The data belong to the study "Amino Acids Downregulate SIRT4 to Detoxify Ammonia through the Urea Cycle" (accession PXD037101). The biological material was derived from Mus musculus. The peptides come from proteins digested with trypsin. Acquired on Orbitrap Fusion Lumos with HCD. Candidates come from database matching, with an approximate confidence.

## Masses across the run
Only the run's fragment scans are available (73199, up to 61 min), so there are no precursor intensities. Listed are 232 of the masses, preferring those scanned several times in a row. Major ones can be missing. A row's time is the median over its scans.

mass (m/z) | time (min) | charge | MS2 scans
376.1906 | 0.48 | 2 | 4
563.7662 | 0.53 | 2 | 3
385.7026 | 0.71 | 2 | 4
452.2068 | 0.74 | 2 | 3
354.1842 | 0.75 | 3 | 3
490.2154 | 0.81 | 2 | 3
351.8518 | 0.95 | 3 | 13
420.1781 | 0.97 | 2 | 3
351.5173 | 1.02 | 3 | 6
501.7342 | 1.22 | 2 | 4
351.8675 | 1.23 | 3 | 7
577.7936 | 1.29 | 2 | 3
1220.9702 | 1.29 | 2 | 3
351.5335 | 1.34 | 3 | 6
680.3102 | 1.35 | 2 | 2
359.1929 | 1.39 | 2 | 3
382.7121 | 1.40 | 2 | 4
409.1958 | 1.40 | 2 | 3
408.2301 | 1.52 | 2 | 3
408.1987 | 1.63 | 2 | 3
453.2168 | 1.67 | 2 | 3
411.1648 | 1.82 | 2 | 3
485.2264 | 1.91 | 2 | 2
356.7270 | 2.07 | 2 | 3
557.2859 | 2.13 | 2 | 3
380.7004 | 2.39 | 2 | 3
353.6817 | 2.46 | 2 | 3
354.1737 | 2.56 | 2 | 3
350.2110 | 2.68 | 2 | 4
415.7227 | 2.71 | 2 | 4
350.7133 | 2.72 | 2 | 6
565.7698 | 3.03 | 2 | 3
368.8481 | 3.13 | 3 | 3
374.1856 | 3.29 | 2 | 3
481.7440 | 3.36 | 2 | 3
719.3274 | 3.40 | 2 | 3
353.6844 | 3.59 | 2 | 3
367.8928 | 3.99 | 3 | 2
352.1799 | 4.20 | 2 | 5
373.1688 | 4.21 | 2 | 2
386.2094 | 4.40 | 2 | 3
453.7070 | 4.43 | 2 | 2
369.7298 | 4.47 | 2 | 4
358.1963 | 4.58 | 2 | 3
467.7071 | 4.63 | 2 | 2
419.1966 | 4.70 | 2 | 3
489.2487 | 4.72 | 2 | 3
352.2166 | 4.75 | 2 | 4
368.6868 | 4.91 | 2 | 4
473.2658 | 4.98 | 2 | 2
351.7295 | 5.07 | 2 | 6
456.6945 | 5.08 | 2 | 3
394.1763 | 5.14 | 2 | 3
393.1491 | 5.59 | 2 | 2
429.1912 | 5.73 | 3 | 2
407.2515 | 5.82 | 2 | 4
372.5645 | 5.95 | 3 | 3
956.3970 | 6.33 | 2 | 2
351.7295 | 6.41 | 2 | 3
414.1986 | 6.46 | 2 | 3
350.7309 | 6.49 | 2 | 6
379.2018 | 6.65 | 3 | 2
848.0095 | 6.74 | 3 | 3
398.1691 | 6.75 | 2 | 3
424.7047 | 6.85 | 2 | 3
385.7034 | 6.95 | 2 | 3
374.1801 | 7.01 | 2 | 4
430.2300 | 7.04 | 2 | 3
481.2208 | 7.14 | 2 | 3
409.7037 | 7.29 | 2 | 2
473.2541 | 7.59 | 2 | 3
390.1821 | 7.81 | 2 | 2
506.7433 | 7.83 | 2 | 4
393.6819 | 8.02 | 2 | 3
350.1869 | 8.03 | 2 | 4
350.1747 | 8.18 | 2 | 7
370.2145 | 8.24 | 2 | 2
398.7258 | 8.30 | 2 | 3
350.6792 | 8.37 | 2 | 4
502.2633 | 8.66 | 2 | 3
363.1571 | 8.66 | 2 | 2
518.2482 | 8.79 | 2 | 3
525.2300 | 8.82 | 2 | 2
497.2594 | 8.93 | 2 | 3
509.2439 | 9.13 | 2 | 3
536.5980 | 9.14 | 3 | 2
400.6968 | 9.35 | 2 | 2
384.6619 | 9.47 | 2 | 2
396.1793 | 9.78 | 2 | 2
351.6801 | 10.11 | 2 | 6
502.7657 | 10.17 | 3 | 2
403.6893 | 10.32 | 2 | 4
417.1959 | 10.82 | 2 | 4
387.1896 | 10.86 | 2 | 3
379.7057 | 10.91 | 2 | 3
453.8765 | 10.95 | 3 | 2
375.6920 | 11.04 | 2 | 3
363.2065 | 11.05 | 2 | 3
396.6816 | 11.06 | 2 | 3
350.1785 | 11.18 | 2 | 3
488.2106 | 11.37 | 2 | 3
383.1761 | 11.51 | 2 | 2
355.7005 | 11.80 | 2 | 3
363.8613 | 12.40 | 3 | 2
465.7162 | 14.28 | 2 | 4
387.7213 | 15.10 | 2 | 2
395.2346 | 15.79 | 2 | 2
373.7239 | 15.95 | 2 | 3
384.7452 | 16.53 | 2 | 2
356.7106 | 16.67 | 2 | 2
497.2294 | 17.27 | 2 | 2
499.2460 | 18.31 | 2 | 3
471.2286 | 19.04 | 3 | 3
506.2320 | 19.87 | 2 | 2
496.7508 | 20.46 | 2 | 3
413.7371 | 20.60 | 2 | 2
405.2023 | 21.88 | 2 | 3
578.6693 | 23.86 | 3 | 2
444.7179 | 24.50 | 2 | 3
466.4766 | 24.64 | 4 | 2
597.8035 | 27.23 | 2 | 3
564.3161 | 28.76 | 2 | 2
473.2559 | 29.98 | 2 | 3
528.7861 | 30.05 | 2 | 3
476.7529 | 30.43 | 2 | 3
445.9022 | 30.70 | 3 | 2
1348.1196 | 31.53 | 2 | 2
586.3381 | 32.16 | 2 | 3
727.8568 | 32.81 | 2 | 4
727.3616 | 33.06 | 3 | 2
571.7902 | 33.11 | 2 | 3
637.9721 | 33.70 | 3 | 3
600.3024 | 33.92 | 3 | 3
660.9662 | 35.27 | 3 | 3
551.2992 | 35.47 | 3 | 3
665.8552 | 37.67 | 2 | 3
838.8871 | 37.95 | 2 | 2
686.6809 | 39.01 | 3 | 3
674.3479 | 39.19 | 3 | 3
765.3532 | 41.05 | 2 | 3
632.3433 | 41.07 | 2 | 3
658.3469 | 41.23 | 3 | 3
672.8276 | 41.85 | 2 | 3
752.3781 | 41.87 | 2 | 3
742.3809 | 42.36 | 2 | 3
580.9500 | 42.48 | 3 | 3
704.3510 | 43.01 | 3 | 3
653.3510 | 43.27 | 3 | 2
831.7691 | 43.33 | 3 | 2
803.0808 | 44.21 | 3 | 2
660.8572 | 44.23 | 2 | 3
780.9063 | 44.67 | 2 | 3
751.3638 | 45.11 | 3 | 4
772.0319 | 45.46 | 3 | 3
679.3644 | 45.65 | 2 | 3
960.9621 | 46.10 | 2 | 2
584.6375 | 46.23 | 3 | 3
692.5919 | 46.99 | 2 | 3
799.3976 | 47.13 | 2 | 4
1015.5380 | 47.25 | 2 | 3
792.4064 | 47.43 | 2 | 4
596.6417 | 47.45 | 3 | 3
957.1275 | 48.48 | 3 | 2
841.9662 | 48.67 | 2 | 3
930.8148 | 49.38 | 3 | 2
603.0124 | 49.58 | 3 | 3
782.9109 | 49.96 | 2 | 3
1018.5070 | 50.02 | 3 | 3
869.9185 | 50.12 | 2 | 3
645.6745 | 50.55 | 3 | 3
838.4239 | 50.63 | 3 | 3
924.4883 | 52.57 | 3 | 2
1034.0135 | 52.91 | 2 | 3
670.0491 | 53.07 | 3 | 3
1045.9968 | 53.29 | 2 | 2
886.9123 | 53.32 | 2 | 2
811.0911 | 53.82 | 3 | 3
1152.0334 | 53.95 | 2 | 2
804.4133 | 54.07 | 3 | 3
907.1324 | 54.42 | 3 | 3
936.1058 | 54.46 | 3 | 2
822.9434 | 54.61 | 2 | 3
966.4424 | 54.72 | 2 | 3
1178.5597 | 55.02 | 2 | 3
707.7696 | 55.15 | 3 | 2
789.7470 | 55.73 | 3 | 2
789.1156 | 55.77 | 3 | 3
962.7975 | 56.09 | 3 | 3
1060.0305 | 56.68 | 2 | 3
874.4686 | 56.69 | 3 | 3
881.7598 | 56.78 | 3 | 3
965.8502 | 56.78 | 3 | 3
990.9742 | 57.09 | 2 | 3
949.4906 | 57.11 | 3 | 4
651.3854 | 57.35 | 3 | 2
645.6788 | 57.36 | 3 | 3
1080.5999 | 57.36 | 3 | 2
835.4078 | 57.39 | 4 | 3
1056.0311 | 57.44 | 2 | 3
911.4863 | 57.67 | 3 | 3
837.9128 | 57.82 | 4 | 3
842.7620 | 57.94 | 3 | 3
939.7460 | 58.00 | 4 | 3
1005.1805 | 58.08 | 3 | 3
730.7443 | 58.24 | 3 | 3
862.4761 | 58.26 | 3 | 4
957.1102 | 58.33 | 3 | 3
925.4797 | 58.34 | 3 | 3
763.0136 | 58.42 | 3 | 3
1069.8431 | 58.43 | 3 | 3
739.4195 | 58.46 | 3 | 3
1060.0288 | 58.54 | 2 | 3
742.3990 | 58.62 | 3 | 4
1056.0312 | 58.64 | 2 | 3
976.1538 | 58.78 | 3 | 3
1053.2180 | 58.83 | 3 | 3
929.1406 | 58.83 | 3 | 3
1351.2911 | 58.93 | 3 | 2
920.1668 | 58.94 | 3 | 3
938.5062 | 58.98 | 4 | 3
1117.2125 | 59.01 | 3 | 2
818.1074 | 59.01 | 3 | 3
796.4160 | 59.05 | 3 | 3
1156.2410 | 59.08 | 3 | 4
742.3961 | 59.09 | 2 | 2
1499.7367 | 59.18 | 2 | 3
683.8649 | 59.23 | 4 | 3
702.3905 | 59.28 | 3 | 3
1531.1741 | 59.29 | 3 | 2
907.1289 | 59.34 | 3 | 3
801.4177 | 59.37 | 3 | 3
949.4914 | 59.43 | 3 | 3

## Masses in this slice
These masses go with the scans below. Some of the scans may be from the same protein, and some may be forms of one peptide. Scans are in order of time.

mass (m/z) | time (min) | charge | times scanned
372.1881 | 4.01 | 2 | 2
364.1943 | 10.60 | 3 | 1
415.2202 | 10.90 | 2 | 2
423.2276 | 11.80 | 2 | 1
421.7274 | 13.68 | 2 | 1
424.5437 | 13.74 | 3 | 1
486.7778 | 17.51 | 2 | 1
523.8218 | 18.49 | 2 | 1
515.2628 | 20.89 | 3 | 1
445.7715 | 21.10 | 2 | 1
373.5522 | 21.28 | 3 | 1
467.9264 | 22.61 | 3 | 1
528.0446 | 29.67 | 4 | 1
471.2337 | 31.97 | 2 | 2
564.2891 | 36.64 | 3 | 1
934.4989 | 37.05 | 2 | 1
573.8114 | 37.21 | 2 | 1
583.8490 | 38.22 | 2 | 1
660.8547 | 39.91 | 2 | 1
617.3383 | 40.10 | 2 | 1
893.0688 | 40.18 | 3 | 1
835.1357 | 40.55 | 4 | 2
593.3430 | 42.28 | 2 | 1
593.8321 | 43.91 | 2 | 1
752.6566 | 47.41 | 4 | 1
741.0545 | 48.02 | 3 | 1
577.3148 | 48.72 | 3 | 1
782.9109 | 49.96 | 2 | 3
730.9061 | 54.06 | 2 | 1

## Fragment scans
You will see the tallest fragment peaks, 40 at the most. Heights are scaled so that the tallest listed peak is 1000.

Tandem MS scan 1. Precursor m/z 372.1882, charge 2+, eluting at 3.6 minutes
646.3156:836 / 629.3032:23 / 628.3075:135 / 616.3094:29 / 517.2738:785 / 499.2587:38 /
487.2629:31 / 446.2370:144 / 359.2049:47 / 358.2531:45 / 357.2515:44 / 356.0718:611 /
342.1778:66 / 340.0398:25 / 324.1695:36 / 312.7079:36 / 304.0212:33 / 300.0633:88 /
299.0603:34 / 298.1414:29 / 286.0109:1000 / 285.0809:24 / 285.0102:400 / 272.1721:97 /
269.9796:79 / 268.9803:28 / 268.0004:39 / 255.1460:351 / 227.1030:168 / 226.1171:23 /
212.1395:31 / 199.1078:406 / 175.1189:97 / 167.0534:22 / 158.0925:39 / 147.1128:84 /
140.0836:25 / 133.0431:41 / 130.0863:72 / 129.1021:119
Marked peaks:
- y1-NH3, 158.09
- y1, 175.12
- a2, 199.11
- b2, 227.10
- y2-NH3, 255.15
- y2, 272.17
- b3, 298.14
- y3-NH3, 342.18
- y3, 359.20
- y4, 446.24
- y5-H2O, 499.26
- y5, 517.27
- y6-H2O, 628.31
- y6, 646.32
First choice: PEASSPR
Match confidence: 99%
Protein: Monoglyceride lipase (Mgll, O35678) (or a close relative)

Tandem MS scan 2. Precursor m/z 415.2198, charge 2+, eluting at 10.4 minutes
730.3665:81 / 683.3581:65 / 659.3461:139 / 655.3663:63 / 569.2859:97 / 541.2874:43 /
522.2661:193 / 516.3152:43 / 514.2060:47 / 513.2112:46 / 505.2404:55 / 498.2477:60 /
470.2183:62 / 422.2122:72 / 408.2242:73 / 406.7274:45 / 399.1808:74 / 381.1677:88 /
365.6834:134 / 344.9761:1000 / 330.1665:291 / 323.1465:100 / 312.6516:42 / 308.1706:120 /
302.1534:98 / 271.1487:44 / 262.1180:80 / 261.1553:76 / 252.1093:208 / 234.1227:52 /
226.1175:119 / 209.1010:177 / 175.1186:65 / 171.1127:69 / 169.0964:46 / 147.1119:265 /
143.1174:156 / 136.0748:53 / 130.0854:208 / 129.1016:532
Marked peaks:
- y1-H2O, 129.10
- y1-NH3, 130.09
- a2, 143.12
- y1, 147.11
- b2, 171.11
- y2, 261.16
- b3, 308.17
- int. AHN, 323.15
- y5++, 330.17
- y6++, 365.68
- y3, 408.22
- b4, 422.21
- y4-NH3, 505.24
- y4, 522.27
- a5, 541.29
- b5, 569.29
- y6, 730.37
First choice: VAHNFNK
Match confidence: 99%
Protein: Pyruvate carboxylase, mitochondrial (Pc, Q05920)

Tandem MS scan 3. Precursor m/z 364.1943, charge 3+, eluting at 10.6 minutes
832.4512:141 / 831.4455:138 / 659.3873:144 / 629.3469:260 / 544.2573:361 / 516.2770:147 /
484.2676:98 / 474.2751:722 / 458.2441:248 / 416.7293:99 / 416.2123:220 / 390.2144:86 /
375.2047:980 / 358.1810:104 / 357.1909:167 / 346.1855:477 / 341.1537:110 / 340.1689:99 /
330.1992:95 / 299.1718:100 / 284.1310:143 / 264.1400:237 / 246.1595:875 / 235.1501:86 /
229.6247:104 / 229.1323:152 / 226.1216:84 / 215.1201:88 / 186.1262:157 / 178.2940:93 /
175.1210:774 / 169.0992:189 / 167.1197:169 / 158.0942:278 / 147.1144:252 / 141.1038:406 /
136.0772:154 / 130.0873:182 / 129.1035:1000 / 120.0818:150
Marked peaks:
- y1-NH3, 158.09
- y1, 175.12
- y2-NH3, 229.13
- y2, 246.16
- y5++, 330.20
- y3-H2O, 357.19
- y3-NH3, 358.18
- y3, 375.20
- y4, 474.28
- y5, 659.39
- y7, 831.45
- y7 isotope, 832.45
First choice: KMGDK[Carbamidomethyl]VEAR
Match confidence: 90%
Protein: Pyruvate carboxylase, mitochondrial (Pc, Q05920)

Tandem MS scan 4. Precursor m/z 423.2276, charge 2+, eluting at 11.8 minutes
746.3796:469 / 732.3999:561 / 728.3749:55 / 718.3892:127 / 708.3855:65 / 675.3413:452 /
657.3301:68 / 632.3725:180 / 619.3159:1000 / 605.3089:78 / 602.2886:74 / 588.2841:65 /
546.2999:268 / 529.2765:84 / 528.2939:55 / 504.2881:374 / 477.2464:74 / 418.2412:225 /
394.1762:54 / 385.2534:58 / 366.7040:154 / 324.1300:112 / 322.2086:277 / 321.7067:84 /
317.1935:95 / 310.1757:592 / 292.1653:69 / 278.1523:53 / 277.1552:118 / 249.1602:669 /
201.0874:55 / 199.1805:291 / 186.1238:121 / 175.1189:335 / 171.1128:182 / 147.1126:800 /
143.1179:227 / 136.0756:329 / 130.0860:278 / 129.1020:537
Marked peaks:
- a2, 143.12
- b2, 171.11
- y1, 175.12
- y3, 317.19
- y4, 418.24
- y5-H2O, 528.29
- y5-NH3, 529.28
- y5, 546.30
- y6-H2O, 657.33
- y6, 675.34
- y7-H2O, 728.37
- y7, 746.38
First choice: VAEQTAAR
Match confidence: 99%
Protein: Exosome complex component 10 (Exosc10, P56960)

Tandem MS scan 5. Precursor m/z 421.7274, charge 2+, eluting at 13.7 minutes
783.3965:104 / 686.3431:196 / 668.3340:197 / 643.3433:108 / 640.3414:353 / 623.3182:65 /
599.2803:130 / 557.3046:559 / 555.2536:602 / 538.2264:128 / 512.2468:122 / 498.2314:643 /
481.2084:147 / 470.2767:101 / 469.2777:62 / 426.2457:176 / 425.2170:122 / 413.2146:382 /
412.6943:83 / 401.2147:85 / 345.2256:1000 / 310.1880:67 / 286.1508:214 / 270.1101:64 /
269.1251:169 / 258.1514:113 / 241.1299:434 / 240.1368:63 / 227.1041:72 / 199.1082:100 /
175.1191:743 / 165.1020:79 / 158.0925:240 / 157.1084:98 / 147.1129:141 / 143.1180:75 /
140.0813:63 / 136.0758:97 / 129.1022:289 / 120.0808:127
Marked peaks:
- y1-H2O, 157.11
- y1-NH3, 158.09
- y1, 175.12
- int. EP-CO, 199.11
- int. EP, 227.10
- b2-NH3, 269.13
- int. PDG, 270.11
- b2, 286.15
- y3, 345.23
- prec-NH3++, 413.21
- b4-NH3, 481.21
- b4, 498.23
- b5-NH3, 538.23
- b5, 555.25
- y5, 557.30
- a6, 640.34
- b6, 668.33
- y6, 686.34
First choice: REPDGIR
Match confidence: 99%
Protein: Kynureninase (Kynu, Q9CXF0)

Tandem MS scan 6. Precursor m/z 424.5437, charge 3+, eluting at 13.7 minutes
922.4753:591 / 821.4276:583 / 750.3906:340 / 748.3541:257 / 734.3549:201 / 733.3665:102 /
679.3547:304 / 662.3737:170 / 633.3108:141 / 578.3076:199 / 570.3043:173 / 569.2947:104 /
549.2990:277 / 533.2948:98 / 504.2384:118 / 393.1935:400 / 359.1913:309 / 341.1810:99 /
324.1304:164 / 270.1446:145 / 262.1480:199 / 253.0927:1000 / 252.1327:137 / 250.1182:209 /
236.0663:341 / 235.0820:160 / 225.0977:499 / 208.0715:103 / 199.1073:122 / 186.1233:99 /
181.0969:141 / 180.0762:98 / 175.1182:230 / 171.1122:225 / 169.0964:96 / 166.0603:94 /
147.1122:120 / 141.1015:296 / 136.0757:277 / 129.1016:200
Marked peaks:
- int. PT-CO, 171.11
- y1, 175.12
- int. PT-H2O, 181.10
- int. PT, 199.11
- a2, 225.10
- b2-H2O, 235.08
- int. PTA-H2O, 252.13
- b2, 253.09
- y2, 262.15
- int. PTA, 270.14
- int. PTAA, 341.18
- y3, 393.19
- y4, 578.31
- y5, 679.35
- y6-NH3, 733.37
- y6, 750.39
- y7, 821.43
- y8, 922.48
First choice: DHPTAATK[Carbamidomethyl]MSR
Match confidence: 90%
Protein: Pyruvate carboxylase, mitochondrial (Pc, Q05920)

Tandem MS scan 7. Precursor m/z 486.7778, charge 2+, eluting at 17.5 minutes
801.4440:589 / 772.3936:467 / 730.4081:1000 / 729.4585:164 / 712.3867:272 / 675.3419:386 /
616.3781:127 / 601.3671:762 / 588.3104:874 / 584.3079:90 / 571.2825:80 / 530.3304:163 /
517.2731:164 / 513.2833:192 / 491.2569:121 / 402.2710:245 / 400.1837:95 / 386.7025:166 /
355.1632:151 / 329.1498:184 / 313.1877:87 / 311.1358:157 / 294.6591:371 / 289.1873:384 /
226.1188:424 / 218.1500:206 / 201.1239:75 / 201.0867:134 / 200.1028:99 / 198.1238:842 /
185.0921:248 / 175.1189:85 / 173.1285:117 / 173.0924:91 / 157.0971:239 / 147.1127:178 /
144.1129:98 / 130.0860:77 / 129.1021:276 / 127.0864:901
Marked peaks:
- y1, 175.12
- b2-NH3, 226.12
- b3-NH3, 355.16
- y4, 530.33
- y5, 601.37
- y6-H2O, 712.39
- y6, 730.41
First choice: KNEAELLR
Match confidence: 98%
Protein: Leucine zipper putative tumor suppressor 1 (Lzts1, P60853)
Probably mixed in: LSPSPTSQR (2+), giving b2 201.12, y4 491.26, y5 588.31, y6 675.34, y7 772.39

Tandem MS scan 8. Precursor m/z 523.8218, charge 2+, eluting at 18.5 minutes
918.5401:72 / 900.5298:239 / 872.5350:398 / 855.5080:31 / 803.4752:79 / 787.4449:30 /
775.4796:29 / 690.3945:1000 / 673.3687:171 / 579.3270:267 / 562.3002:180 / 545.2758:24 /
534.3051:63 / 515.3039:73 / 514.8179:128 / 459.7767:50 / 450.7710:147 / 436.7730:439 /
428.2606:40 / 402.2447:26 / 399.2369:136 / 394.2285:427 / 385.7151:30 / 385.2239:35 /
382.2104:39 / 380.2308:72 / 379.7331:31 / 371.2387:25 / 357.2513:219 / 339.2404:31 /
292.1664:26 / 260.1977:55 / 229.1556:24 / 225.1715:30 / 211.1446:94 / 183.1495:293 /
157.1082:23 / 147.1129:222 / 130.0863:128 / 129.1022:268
Marked peaks:
- y1-H2O, 129.10
- y1-NH3, 130.09
- y1, 147.11
- int. PI-CO, 183.15
- int. PI, 211.14
- y2, 260.20
- int. YK, 292.17
- y3-H2O, 339.24
- y3, 357.25
- a3, 371.24
- b3-NH3, 382.21
- b6-H2O++, 385.22
- b6-NH3++, 385.72
- b6++, 394.23
- b3, 399.24
- b7++, 450.77
- prec-H2O++, 514.82
- prec-NH3++, 515.30
- a4, 534.31
- b4-NH3, 545.28
- b4, 562.30
- b5-NH3, 673.37
- b5, 690.39
- b6, 787.44
- y7-H2O, 872.54
- b7, 900.53
First choice: RLEYKPIK
Match confidence: 99%
Protein: Pyruvate carboxylase, mitochondrial (Pc, Q05920)

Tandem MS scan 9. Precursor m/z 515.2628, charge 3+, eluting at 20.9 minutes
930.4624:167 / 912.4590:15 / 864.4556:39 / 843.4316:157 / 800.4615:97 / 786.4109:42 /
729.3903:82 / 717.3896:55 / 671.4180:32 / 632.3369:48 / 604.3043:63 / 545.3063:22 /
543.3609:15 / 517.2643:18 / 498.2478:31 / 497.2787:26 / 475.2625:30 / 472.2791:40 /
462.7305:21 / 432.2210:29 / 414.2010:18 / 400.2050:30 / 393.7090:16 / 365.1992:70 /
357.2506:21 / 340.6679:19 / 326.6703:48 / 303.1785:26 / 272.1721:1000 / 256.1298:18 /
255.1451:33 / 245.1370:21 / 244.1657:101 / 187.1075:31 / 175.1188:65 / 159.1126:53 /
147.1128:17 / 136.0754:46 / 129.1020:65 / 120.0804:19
Marked peaks:
- imm F, 120.08
- imm Y, 136.08
- y1, 175.12
- b5++, 340.67
- b6++, 414.20
- y4, 475.26
- b4, 517.26
- y5, 604.30
- y6, 717.39
- y7, 864.46
First choice: HGK[Carbamidomethyl]HYFIEVNSR
Match confidence: 30%
Other contenders: another sequence or form (confidence 70%)
Protein: Pyruvate carboxylase, mitochondrial (Pc, Q05920), if the peptide is right

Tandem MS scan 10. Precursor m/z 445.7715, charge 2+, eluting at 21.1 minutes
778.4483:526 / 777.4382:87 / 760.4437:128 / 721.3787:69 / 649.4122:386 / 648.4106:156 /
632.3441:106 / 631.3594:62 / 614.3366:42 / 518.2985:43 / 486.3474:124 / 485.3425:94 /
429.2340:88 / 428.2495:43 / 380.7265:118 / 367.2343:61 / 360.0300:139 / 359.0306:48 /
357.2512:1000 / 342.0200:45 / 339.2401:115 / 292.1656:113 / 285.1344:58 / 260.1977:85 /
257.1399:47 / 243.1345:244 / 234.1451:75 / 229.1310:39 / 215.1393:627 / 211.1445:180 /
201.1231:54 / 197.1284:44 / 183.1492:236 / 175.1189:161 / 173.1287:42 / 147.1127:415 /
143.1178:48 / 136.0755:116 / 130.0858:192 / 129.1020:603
Compared with scan 8, this peptide measures about 156.10 Da lighter. The peaks in common include scan 8's y1, y2 and y3. Moved by the same mass: scan 8's b3 to 243.13 (b2 here).
Marked peaks:
- y1-H2O, 129.10
- y1-NH3, 130.09
- imm Y, 136.08
- y1, 147.11
- int. PI-CO, 183.15
- int. PI, 211.14
- a2, 215.14
- b2, 243.13
- y2, 260.20
- int. YK, 292.17
- y3-H2O, 339.24
- y3, 357.25
- y4, 485.34
- y5, 648.41
First choice: LEYKPIK
Match confidence: 99%
Protein: Pyruvate carboxylase, mitochondrial (Pc, Q05920)

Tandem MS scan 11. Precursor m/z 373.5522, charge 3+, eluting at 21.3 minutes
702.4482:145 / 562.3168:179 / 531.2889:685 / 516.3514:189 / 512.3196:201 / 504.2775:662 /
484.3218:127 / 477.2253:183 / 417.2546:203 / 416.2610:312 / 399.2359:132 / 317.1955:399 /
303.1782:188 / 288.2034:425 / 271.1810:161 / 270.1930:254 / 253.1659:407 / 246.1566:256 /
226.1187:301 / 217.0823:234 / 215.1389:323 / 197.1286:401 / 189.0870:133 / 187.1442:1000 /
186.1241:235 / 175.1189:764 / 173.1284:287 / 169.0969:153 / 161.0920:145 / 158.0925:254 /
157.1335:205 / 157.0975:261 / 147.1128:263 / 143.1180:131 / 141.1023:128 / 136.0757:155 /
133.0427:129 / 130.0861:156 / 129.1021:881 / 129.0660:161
Marked peaks:
- y1-H2O, 129.10
- y1-NH3, 130.09
- y1, 147.11
- a2, 187.14
- b2-H2O, 197.13
- b2, 215.14
- y4, 516.35
- y6, 702.45
First choice: LTSDSVK[Carbamidomethyl]LAK
Match confidence: 40%
Other contenders: another sequence or form (confidence 60%)
Protein: Pyruvate carboxylase, mitochondrial (Pc, Q05920), if the peptide is right

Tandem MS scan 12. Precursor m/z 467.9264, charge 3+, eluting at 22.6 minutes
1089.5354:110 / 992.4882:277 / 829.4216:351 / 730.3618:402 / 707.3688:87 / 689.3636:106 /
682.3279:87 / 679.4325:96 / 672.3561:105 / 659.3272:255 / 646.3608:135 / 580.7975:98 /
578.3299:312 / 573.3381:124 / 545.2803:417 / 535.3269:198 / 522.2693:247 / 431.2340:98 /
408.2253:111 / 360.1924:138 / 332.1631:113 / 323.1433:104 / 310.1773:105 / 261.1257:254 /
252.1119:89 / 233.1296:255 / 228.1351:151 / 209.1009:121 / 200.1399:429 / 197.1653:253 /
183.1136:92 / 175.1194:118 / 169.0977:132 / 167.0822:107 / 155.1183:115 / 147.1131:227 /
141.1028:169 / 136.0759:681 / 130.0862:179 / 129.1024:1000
Compared with scan 2, the neutral mass is about 572.33 Da heavier. Shared peaks include scan 2's y1, y3, y4 and y6.
Marked peaks:
- y1-H2O, 129.10
- y1-NH3, 130.09
- imm Y, 136.08
- int. AP-CO, 141.10
- y1, 147.11
- int. AP, 169.10
- int. PY-CO, 233.13
- int. HN, 252.11
- int. PY, 261.13
- int. APY, 332.16
- int. PYV, 360.19
- y3, 408.23
- y4, 522.27
- y9++, 545.28
- b5, 573.34
- y10++, 580.80
- y5, 659.33
- int. PYVAHN, 682.33
- y6, 730.36
- y7, 829.42
- y8, 992.49
- y9, 1089.54
First choice: KIAPYVAHNFNK
Match confidence: 99%
Protein: Pyruvate carboxylase, mitochondrial (Pc, Q05920)

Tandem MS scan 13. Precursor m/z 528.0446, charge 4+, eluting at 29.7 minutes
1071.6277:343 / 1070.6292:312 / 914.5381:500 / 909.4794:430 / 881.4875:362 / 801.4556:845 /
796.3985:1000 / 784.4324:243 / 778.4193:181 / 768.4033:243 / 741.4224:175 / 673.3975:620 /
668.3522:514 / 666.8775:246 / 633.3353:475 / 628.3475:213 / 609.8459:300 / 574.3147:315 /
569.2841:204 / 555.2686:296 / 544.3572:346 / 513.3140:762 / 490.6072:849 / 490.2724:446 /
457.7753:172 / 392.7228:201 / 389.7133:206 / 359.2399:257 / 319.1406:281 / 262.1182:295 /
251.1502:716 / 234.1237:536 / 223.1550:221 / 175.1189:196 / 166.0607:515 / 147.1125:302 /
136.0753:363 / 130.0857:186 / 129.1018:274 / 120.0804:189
Marked peaks:
- y1, 175.12
- b6++, 389.71
- y8++, 490.27
- y4, 513.31
- y10++, 574.31
- y6, 741.42
- b6, 778.42
First choice: HQK[Carbamidomethyl]VVEIAPATHLDPQLR
Match confidence: 25%
Other contenders: [Carbamidomethyl]-HQKVVEIAPATHLDPQLR (confidence 5%); another sequence or form (confidence 70%)
Localization is not certain.
Protein: Pyruvate carboxylase, mitochondrial (Pc, Q05920), if the peptide is right

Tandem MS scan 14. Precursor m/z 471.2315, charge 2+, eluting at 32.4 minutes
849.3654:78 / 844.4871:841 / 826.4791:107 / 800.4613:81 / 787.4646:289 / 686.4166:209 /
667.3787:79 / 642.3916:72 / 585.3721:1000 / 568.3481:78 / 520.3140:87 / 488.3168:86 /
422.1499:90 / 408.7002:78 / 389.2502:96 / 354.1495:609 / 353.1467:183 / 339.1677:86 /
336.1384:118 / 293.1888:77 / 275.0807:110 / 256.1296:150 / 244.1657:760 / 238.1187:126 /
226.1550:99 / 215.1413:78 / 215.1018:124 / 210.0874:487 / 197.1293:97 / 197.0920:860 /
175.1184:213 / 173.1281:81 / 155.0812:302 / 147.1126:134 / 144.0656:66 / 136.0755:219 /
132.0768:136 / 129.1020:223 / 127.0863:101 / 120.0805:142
Marked peaks:
- imm F, 120.08
- y1-H2O, 129.10
- imm Y, 136.08
- y1, 147.11
- y2-H2O, 226.16
- y2, 244.17
- b2, 275.08
- b3, 422.15
- y4, 520.31
- y5, 667.38
First choice: NC[Carbamidomethyl]FYIPK
Match confidence: 95%
Protein: Kynureninase (Kynu, Q9CXF0)

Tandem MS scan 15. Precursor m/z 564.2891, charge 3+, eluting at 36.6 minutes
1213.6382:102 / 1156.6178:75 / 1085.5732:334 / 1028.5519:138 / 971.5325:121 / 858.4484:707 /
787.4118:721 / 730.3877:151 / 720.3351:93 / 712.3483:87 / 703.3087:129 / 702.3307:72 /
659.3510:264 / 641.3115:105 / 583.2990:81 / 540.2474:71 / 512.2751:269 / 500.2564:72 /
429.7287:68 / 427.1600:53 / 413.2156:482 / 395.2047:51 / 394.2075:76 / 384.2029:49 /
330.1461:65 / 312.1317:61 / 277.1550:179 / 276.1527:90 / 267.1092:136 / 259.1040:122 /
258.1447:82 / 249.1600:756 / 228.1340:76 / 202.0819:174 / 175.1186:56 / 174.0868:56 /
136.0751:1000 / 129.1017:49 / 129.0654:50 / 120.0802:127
Marked peaks:
- imm F, 120.08
- int. GA, 129.07
- y1-H2O, 129.10
- imm Y, 136.08
- int. NS-CO, 174.09
- int. NS, 202.08
- int. LN, 228.13
- a2, 249.16
- y2-H2O, 258.14
- int. NSG, 259.10
- int. HE, 267.11
- y2, 276.15
- b2, 277.16
- int. FVH, 384.20
- y7++, 394.21
- y3-H2O, 395.20
- y3, 413.22
- y8++, 429.73
- y5, 659.35
- b8-H2O, 702.33
- b8-NH3, 703.31
- b8, 720.34
- y6, 730.39
- y7, 787.41
- y8, 858.45
- y9, 971.53
- y10, 1028.55
- y11, 1085.57
- y12, 1156.62
- y13, 1213.64
First choice: YLNSGAGGLAGAFVHEK
Match confidence: 99%
Protein: Kynureninase (Kynu, Q9CXF0)

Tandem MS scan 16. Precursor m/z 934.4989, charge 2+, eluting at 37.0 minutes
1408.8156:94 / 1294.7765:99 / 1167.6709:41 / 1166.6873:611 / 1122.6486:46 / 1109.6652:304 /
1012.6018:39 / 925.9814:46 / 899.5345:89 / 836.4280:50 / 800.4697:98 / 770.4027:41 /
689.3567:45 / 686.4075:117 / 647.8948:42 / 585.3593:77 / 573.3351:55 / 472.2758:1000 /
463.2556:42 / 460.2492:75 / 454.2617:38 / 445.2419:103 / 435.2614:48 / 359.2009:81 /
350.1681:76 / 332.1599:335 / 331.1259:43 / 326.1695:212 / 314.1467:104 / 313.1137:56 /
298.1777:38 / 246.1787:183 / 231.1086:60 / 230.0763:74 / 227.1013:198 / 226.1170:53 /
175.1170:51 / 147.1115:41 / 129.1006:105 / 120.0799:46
Marked peaks:
- y1, 175.12
- b2, 230.08
- b3-H2O, 313.11
- b3, 331.13
- y3, 359.20
- y4, 460.25
- y5, 573.34
- y12++, 647.89
- y6, 686.41
- y7, 800.47
- y8, 899.53
- prec-NH3++, 925.98
- y9, 1012.60
- y10, 1109.67
- y11, 1166.69
- y12, 1294.78
- y13, 1408.82
First choice: DNTENKGPIVNIITPSR
Match confidence: 99%
Protein: Kynureninase (Kynu, Q9CXF0)

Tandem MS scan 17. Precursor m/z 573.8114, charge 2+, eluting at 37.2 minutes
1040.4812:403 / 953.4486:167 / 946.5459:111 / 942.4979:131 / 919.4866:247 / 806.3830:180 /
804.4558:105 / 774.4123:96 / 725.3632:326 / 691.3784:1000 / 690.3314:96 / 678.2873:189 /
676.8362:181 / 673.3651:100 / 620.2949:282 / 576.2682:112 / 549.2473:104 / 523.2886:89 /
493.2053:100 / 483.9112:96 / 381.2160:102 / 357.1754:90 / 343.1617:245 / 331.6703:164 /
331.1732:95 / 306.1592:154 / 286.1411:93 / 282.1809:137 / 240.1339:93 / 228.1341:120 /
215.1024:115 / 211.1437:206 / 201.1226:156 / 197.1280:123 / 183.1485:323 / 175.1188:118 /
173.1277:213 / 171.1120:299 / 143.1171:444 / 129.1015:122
Marked peaks:
- y1-H2O, 129.10
- b3, 228.13
- int. PAA, 240.13
- int. IPA, 282.18
- int. AVD, 286.14
- b4, 343.16
- y3, 381.22
- y5, 523.29
- y7-H2O, 673.37
- y7, 691.38
- y8, 804.46
- y9, 919.49
First choice: GAVDIPAAASFK
Match confidence: 90%
Protein: Bifunctional purine biosynthesis protein ATIC (Atic, Q9CWJ9)

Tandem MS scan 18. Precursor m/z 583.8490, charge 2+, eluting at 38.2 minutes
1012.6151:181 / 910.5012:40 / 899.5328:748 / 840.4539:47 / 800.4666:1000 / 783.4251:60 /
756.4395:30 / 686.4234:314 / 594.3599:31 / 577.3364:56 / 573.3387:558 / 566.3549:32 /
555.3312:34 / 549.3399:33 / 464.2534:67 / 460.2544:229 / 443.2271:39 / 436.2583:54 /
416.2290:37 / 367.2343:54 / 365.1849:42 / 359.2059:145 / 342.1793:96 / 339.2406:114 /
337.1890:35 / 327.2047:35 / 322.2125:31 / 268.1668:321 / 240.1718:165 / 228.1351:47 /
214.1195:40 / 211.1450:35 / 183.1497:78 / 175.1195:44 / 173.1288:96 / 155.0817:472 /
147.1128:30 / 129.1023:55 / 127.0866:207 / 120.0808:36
Against scan 16, this peptide measures about 701.30 Da lighter. Shared peaks include that scan's y1, y3, y4, y5, y6, y7, y8 and y9.
Marked peaks:
- a2, 127.09
- b2, 155.08
- y1, 175.12
- int. PI-CO, 183.15
- int. PI, 211.15
- int. VN, 214.12
- int. NI, 228.14
- a3, 240.17
- b3, 268.17
- int. IVN, 327.20
- a4, 339.24
- y3-NH3, 342.18
- y3, 359.21
- b4, 367.23
- y4-NH3, 443.23
- y4, 460.25
- b5-NH3, 464.25
- y10++, 555.33
- y5, 573.34
- b6-NH3, 577.34
- b6, 594.36
- y6, 686.42
- y7, 800.47
- y8, 899.53
- y9, 1012.62
First choice: GPIVNIITPSR
Match confidence: 99%
Protein: Kynureninase (Kynu, Q9CXF0)

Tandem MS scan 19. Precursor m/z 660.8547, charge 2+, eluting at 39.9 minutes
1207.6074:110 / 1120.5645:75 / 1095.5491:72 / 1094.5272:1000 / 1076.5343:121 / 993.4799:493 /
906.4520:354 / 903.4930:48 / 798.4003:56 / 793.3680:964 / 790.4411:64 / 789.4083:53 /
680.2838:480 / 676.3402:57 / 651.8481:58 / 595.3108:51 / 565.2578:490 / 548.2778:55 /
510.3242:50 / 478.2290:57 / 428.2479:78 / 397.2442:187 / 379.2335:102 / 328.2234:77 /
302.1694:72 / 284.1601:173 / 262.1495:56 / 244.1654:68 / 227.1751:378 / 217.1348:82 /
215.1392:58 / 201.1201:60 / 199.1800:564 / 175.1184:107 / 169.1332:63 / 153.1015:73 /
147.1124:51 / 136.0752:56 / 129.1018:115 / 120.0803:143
Marked peaks:
- a2, 199.18
- int. LT, 215.14
- b2, 227.18
- y2, 262.15
- int. LTS-H2O, 284.16
- int. LTS, 302.17
- b3, 328.22
- b4-H2O, 397.24
- y4, 478.23
- b5-H2O, 510.32
- y5, 565.26
- y11-H2O++, 595.31
- prec-H2O++, 651.85
- y6, 680.28
- y7, 793.37
- y8, 906.45
- y9, 993.48
- y10-H2O, 1076.53
- y10, 1094.53
- y11, 1207.61
First choice: LLTSILDSSERS
Match confidence: 99%
Protein: Kynureninase (Kynu, Q9CXF0)

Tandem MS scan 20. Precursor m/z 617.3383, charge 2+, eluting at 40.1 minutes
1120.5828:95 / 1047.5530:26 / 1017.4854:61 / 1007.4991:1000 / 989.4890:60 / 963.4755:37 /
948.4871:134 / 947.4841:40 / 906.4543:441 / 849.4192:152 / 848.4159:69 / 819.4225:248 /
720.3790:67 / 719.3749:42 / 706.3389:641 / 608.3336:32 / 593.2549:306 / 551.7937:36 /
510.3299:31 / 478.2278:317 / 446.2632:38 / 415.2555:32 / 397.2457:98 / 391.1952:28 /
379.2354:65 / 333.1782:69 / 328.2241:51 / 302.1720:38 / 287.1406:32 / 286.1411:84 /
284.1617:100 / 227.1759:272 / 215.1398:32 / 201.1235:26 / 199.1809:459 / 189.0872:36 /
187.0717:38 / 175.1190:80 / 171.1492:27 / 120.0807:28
Against scan 19, the neutral mass is about 87.03 Da lighter. Shared peaks include scan 19's b2 and b3. Shifted by that mass: that scan's y2 to 175.12 (y1 here), y4 to 391.20 (y3 here), y5 to 478.23 (y4 here), y6 to 593.25 (y5 here), y7 to 706.34 (y6 here).
Marked peaks:
- y1, 175.12
- int. TS, 189.09
- a2, 199.18
- int. SI, 201.12
- int. LT, 215.14
- b2, 227.18
- int. LTS-H2O, 284.16
- int. LTS, 302.17
- b3, 328.22
- y3, 391.20
- b4-H2O, 397.25
- b4, 415.26
- y4, 478.23
- b5-H2O, 510.33
- y10-H2O++, 551.79
- y5, 593.25
- prec-H2O++, 608.33
- y6, 706.34
- y7, 819.42
- y8, 906.45
- y9-H2O, 989.49
- y9, 1007.50
- y10, 1120.58
First choice: LLTSILDSSER
Match confidence: 99%
Protein: Kynureninase (Kynu, Q9CXF0)

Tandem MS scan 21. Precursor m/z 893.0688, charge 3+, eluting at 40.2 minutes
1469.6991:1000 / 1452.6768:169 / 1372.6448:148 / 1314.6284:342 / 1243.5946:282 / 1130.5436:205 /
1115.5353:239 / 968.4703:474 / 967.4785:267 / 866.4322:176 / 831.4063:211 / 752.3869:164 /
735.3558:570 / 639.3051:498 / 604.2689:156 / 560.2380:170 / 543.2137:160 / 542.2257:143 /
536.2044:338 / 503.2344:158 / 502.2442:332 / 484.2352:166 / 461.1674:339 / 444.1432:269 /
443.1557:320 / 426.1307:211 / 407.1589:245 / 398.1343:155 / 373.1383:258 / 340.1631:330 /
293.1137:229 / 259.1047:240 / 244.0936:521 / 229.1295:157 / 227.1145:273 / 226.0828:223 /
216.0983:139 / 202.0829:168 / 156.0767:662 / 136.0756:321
Marked peaks:
- imm Y, 136.08
- y1, 156.08
- int. NS, 202.08
- int. TN, 216.10
- int. EN-H2O, 226.08
- y2, 227.11
- int. EN, 244.09
- b3, 259.10
- int. YE, 293.11
- int. PGGQ, 340.16
- int. ENE, 373.14
- int. YEN, 407.16
- b5-H2O, 443.16
- b5-NH3, 444.14
- b5, 461.17
- y4-H2O, 484.24
- y4, 502.24
- int. YENE, 536.20
- b6-H2O, 542.23
- b6-NH3, 543.21
- b6, 560.24
- y5, 639.31
- y13++, 735.36
- y6, 752.39
- y7, 866.43
- y8, 967.48
- y9, 1130.54
- y12, 1372.64
- y13-NH3, 1452.68
- y13, 1469.70
First choice: SGNSDVYENEIPGGQYTNLHFQAH
Match confidence: 99%
Protein: Pyruvate carboxylase, mitochondrial (Pc, Q05920)

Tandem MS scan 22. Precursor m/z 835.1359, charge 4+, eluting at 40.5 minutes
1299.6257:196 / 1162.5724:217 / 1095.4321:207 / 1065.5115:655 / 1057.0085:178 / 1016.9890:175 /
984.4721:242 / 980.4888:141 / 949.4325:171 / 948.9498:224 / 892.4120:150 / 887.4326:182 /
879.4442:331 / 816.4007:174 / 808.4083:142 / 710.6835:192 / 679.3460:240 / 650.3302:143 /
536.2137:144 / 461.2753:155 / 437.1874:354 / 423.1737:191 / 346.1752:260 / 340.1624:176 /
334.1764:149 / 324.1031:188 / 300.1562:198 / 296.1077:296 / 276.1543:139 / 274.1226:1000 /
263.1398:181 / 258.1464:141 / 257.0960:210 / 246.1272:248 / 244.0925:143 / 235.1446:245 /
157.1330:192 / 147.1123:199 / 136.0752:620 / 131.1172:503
Compared with scan 21, the neutral mass is about 660.33 Da heavier. Moved by the same mass, divided by the ion's charge: scan 21's y1 to 816.40 (y8 here), y2 to 887.43 (y9 here), y4 to 1162.57 (y11 here), y5 to 1299.63 (y12 here), y13++ to 1065.51 (y20++ here).
Marked peaks:
- imm Y, 136.08
- y1, 147.11
- int. LGS, 258.15
- int. PGGQ, 340.16
- y5, 461.28
- y7, 679.35
- y20+++, 710.68
- y8, 816.40
- y9, 887.43
- y19++, 1016.99
- y20-NH3++, 1057.01
- y20++, 1065.51
- b10, 1095.43
- y11, 1162.57
- y12, 1299.63
First choice: SGNSDVYENEIPGGQYTNLHFQAHSMGLGSK
Match confidence: 90%
Protein: Pyruvate carboxylase, mitochondrial (Pc, Q05920)

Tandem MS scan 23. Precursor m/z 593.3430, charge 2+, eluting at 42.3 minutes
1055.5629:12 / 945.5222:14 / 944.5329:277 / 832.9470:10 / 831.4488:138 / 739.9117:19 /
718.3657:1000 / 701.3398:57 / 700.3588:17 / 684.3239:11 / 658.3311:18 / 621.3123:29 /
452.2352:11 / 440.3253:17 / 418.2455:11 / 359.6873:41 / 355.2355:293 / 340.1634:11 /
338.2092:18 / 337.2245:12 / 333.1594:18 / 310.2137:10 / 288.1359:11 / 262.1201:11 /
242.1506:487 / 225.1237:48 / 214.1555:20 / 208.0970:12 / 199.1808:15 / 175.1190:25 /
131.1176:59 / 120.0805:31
Marked peaks:
- imm F, 120.08
- y1, 175.12
- a2, 214.16
- b2-NH3, 225.12
- b2, 242.15
- b3-H2O, 337.22
- b3-NH3, 338.21
- int. PGAN, 340.16
- b3, 355.24
- y7++, 359.69
- y6, 621.31
- y7-NH3, 701.34
- y7, 718.37
- y8, 831.45
- y9, 944.53
- y10-NH3, 1055.56
First choice: LQLIPGANGFR
Match confidence: 99%
Protein: Kynureninase (Kynu, Q9CXF0)

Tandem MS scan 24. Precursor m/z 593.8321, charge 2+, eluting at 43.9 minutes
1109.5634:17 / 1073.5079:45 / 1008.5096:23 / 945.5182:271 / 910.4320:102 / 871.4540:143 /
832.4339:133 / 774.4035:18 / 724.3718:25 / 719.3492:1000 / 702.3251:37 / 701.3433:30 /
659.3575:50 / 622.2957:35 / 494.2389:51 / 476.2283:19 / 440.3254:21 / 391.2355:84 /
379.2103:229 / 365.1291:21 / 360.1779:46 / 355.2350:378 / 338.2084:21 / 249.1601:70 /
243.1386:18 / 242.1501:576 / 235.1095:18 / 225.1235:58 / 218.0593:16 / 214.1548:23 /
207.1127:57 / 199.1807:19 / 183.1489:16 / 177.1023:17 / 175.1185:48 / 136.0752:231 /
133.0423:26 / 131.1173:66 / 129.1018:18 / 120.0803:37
Relative to scan 23, this peptide measures about 0.98 Da heavier. Recurring here: that scan's b2, b3 and y1. Shifted by that mass, divided by the ion's charge: scan 23's y6 to 622.30, y7 to 719.35, y7++ to 360.18, y8 to 832.43, y9 to 945.52.
Marked peaks:
- imm F, 120.08
- y1, 175.12
- a2, 214.15
- b2-NH3, 225.12
- b2, 242.15
- b3-NH3, 338.21
- b3, 355.24
- y7++, 360.18
- y3, 379.21
- y4-H2O, 476.23
- y4, 494.24
- y6, 622.30
- y7-NH3, 702.33
- y7, 719.35
- y8, 832.43
- y9, 945.52
First choice: LQLIPGAN[Deamidated]GFR
Match confidence: 99%
Protein: Kynureninase (Kynu, Q9CXF0)

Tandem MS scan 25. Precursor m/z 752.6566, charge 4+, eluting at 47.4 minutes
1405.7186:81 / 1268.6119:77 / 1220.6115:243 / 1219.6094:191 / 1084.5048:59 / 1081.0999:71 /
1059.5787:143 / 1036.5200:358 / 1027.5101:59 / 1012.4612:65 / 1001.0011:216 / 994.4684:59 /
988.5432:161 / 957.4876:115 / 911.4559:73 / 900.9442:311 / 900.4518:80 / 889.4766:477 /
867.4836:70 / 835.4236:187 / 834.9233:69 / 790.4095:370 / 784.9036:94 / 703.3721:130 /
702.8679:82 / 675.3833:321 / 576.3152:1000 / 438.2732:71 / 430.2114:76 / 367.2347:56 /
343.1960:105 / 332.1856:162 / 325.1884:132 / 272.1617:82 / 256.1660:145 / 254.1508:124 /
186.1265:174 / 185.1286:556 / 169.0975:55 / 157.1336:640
Marked peaks: none
First choice: not identified

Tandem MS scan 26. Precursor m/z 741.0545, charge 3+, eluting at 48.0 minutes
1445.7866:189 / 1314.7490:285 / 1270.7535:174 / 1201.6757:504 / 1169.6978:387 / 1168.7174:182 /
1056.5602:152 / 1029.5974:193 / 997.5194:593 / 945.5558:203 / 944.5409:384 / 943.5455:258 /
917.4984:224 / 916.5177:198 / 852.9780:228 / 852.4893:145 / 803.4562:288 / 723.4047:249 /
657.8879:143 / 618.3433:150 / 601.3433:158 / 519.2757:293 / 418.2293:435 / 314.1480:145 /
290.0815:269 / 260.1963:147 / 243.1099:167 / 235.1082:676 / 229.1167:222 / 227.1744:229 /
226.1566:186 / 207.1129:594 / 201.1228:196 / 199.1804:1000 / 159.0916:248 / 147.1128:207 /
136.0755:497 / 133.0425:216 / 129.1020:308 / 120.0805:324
Marked peaks:
- y1-H2O, 129.10
- imm Y, 136.08
- y1, 147.11
- int. LI-CO, 199.18
- int. VT, 201.12
- a2, 207.11
- int. LI, 227.17
- int. VE, 229.12
- b2, 235.11
- int. NQ, 243.11
- int. ANQ, 314.15
- y4, 418.23
- y5, 519.28
- y11++, 601.34
- y6, 618.34
- y12++, 657.89
- y13++, 723.40
- y7, 803.46
- y11, 1201.68
- y12, 1314.75
- y13, 1445.79
First choice: AYVEANQMLGDLIK[Carbamidomethyl]VTPSSK
Match confidence: 40%
Other contenders: another sequence or form (confidence 60%)
Protein: Pyruvate carboxylase, mitochondrial (Pc, Q05920), if the peptide is right

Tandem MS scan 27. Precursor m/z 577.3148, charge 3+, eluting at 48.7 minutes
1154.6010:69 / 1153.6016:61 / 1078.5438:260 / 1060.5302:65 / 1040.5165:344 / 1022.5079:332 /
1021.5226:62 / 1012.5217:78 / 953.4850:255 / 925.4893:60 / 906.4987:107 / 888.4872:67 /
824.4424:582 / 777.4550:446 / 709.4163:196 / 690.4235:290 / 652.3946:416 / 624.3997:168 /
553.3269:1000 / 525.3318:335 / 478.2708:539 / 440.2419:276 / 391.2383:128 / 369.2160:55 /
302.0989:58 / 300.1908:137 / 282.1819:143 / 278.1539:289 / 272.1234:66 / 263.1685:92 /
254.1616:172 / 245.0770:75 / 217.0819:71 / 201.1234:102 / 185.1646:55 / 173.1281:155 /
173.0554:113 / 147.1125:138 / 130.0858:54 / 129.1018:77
Marked peaks:
- y1-H2O, 129.10
- y1-NH3, 130.09
- y1, 147.11
- int. GD, 173.06
- int. SI-CO, 173.13
- int. SI, 201.12
- int. ES, 217.08
- int. DE, 245.08
- b2, 254.16
- int. VGD, 272.12
- y2, 278.15
- int. SIV-H2O, 282.18
- int. SIV, 300.19
- int. GDE, 302.10
- y3, 391.24
- b3, 440.24
- y4, 478.27
- a4, 525.33
- b4, 553.33
- a5, 624.40
- b5, 652.39
- y6, 690.42
- b6, 709.42
- y7, 777.46
- b7, 824.44
- y8-H2O, 888.49
- y8, 906.50
- a8, 925.49
- b8, 953.49
- a9, 1012.52
- y9, 1021.52
- b9-H2O, 1022.51
- b9, 1040.52
- y10-H2O, 1060.53
- y10, 1078.54
- b10, 1153.60
- b10 isotope, 1154.60
First choice: RPWIVGDESIVSLMK
Match confidence: 99%
Protein: Kynureninase (Kynu, Q9CXF0)

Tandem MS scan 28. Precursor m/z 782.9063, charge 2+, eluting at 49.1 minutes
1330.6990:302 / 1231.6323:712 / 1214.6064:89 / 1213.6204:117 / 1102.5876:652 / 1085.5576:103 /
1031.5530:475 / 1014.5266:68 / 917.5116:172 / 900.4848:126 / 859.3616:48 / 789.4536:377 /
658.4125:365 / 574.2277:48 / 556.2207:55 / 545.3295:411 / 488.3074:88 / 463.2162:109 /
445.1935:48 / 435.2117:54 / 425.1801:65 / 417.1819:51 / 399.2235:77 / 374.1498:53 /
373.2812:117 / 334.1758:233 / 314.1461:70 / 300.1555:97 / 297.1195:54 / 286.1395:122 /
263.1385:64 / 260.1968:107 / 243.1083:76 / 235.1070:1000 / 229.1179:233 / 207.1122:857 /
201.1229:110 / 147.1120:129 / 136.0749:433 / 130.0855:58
Marked peaks:
- y1-NH3, 130.09
- imm Y, 136.07
- y1, 147.11
- int. VE-CO, 201.12
- a2, 207.11
- int. VE, 229.12
- b2, 235.11
- int. NQ, 243.11
- y2, 260.20
- int. YV, 263.14
- int. LGD, 286.14
- int. VEA, 300.16
- int. ANQ, 314.15
- b3, 334.18
- y3, 373.28
- int. NQM, 374.15
- int. LGDL, 399.22
- int. MLGD, 417.18
- b4, 463.22
- y4, 488.31
- y5, 545.33
- y6, 658.41
- y7, 789.45
- y8-NH3, 900.48
- y8, 917.51
- y9-NH3, 1014.53
- y9, 1031.55
- y10-NH3, 1085.56
- y10, 1102.59
- y11-H2O, 1213.62
- y11-NH3, 1214.61
- y11, 1231.63
- y12, 1330.70
First choice: AYVEANQMLGDLIK
Match confidence: 99%
Protein: Pyruvate carboxylase, mitochondrial (Pc, Q05920)

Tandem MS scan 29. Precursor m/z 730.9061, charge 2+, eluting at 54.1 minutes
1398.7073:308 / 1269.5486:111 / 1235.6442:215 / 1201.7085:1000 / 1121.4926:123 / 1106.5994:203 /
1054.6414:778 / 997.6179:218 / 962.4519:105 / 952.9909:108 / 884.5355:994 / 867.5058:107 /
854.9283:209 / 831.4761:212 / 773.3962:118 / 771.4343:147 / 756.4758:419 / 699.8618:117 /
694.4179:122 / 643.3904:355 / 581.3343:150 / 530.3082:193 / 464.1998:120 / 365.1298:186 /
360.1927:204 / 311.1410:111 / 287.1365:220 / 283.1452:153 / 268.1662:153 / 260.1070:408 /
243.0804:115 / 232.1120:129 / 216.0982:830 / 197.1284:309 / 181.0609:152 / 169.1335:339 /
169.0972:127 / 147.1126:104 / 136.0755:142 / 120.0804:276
Marked peaks:
- imm F, 120.08
- a2, 232.11
- b2, 260.11
- int. C[Carbamidomethyl]FG, 365.13
- b4, 464.20
- y5, 530.31
- y6, 643.39
- y7, 756.48
- y8-NH3, 867.51
- y8, 884.54
- y9, 997.62
- y10, 1054.64
- y11, 1201.71
First choice: VC[Carbamidomethyl]FGIQLLNAVAR
Match confidence: 99%
Protein: Monoglyceride lipase (Mgll, O35678)

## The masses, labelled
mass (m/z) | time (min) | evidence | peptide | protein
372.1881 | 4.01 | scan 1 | PEASSPR | Mgll (or a close relative)
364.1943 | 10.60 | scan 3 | KMGDK[Carbamidomethyl]VEAR | Pc
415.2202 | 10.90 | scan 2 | VAHNFNK | Pc
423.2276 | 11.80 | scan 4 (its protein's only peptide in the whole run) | VAEQTAAR | Exosc10 (rests on one peptide)
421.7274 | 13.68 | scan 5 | REPDGIR | Kynu
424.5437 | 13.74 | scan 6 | DHPTAATK[Carbamidomethyl]MSR | Pc
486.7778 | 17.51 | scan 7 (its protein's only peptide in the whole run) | KNEAELLR | Lzts1 (rests on one peptide)
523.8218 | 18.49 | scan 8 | RLEYKPIK | Pc
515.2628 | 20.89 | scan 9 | HGK[Carbamidomethyl]HYFIEVNSR (only a guess) | Pc, if the peptide is right
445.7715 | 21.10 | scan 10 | LEYKPIK | Pc
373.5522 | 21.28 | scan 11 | LTSDSVK[Carbamidomethyl]LAK (only a guess) | Pc, if the peptide is right
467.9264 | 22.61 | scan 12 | KIAPYVAHNFNK | Pc
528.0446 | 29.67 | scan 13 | HQK[Carbamidomethyl]VVEIAPATHLDPQLR (only a guess) | Pc, if the peptide is right
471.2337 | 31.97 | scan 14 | NC[Carbamidomethyl]FYIPK | Kynu
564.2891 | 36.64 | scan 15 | YLNSGAGGLAGAFVHEK | Kynu
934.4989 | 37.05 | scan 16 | DNTENKGPIVNIITPSR | Kynu
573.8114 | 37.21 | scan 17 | GAVDIPAAASFK | Atic
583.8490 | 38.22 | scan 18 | GPIVNIITPSR | Kynu
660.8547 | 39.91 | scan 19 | LLTSILDSSERS | Kynu
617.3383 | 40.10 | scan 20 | LLTSILDSSER | Kynu
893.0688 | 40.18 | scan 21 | SGNSDVYENEIPGGQYTNLHFQAH | Pc
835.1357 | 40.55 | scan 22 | SGNSDVYENEIPGGQYTNLHFQAHSMGLGSK | Pc
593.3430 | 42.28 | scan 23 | LQLIPGANGFR | Kynu
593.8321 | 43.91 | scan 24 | LQLIPGAN[Deamidated]GFR | Kynu
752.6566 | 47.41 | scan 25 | unknown | -
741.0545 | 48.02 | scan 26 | AYVEANQMLGDLIK[Carbamidomethyl]VTPSSK (only a guess) | Pc, if the peptide is right
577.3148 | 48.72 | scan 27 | RPWIVGDESIVSLMK | Kynu
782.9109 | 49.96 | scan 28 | AYVEANQMLGDLIK | Pc
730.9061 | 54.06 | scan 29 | VC[Carbamidomethyl]FGIQLLNAVAR | Mgll

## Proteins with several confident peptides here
- Scans 1 and 29: 2 peptides of Monoglyceride lipase (Mgll, O35678). These scans cover residues 2-8 and 207-219 of its 303 residues. 1 of the peptides could also come from a close relative.
- Scans 2, 3, 6, 8, 10, 12, 21, 22 and 28: 9 peptides of Pyruvate carboxylase, mitochondrial (Pc, Q05920). These scans cover residues 31-38, 148-156, 435-445, 589-600, 856-886 and 893-906 of its 1178 residues. Scans 9, 11, 13 and 26 may belong here too.
- Scans 5, 14, 15, 16, 18, 19, 20, 23, 24 and 27: 9 peptides of Kynureninase (Kynu, Q9CXF0). These scans cover residues 44-50, 107-121, 277-293, 320-330, 379-395, 428-434 and 453-464 of its 464 residues.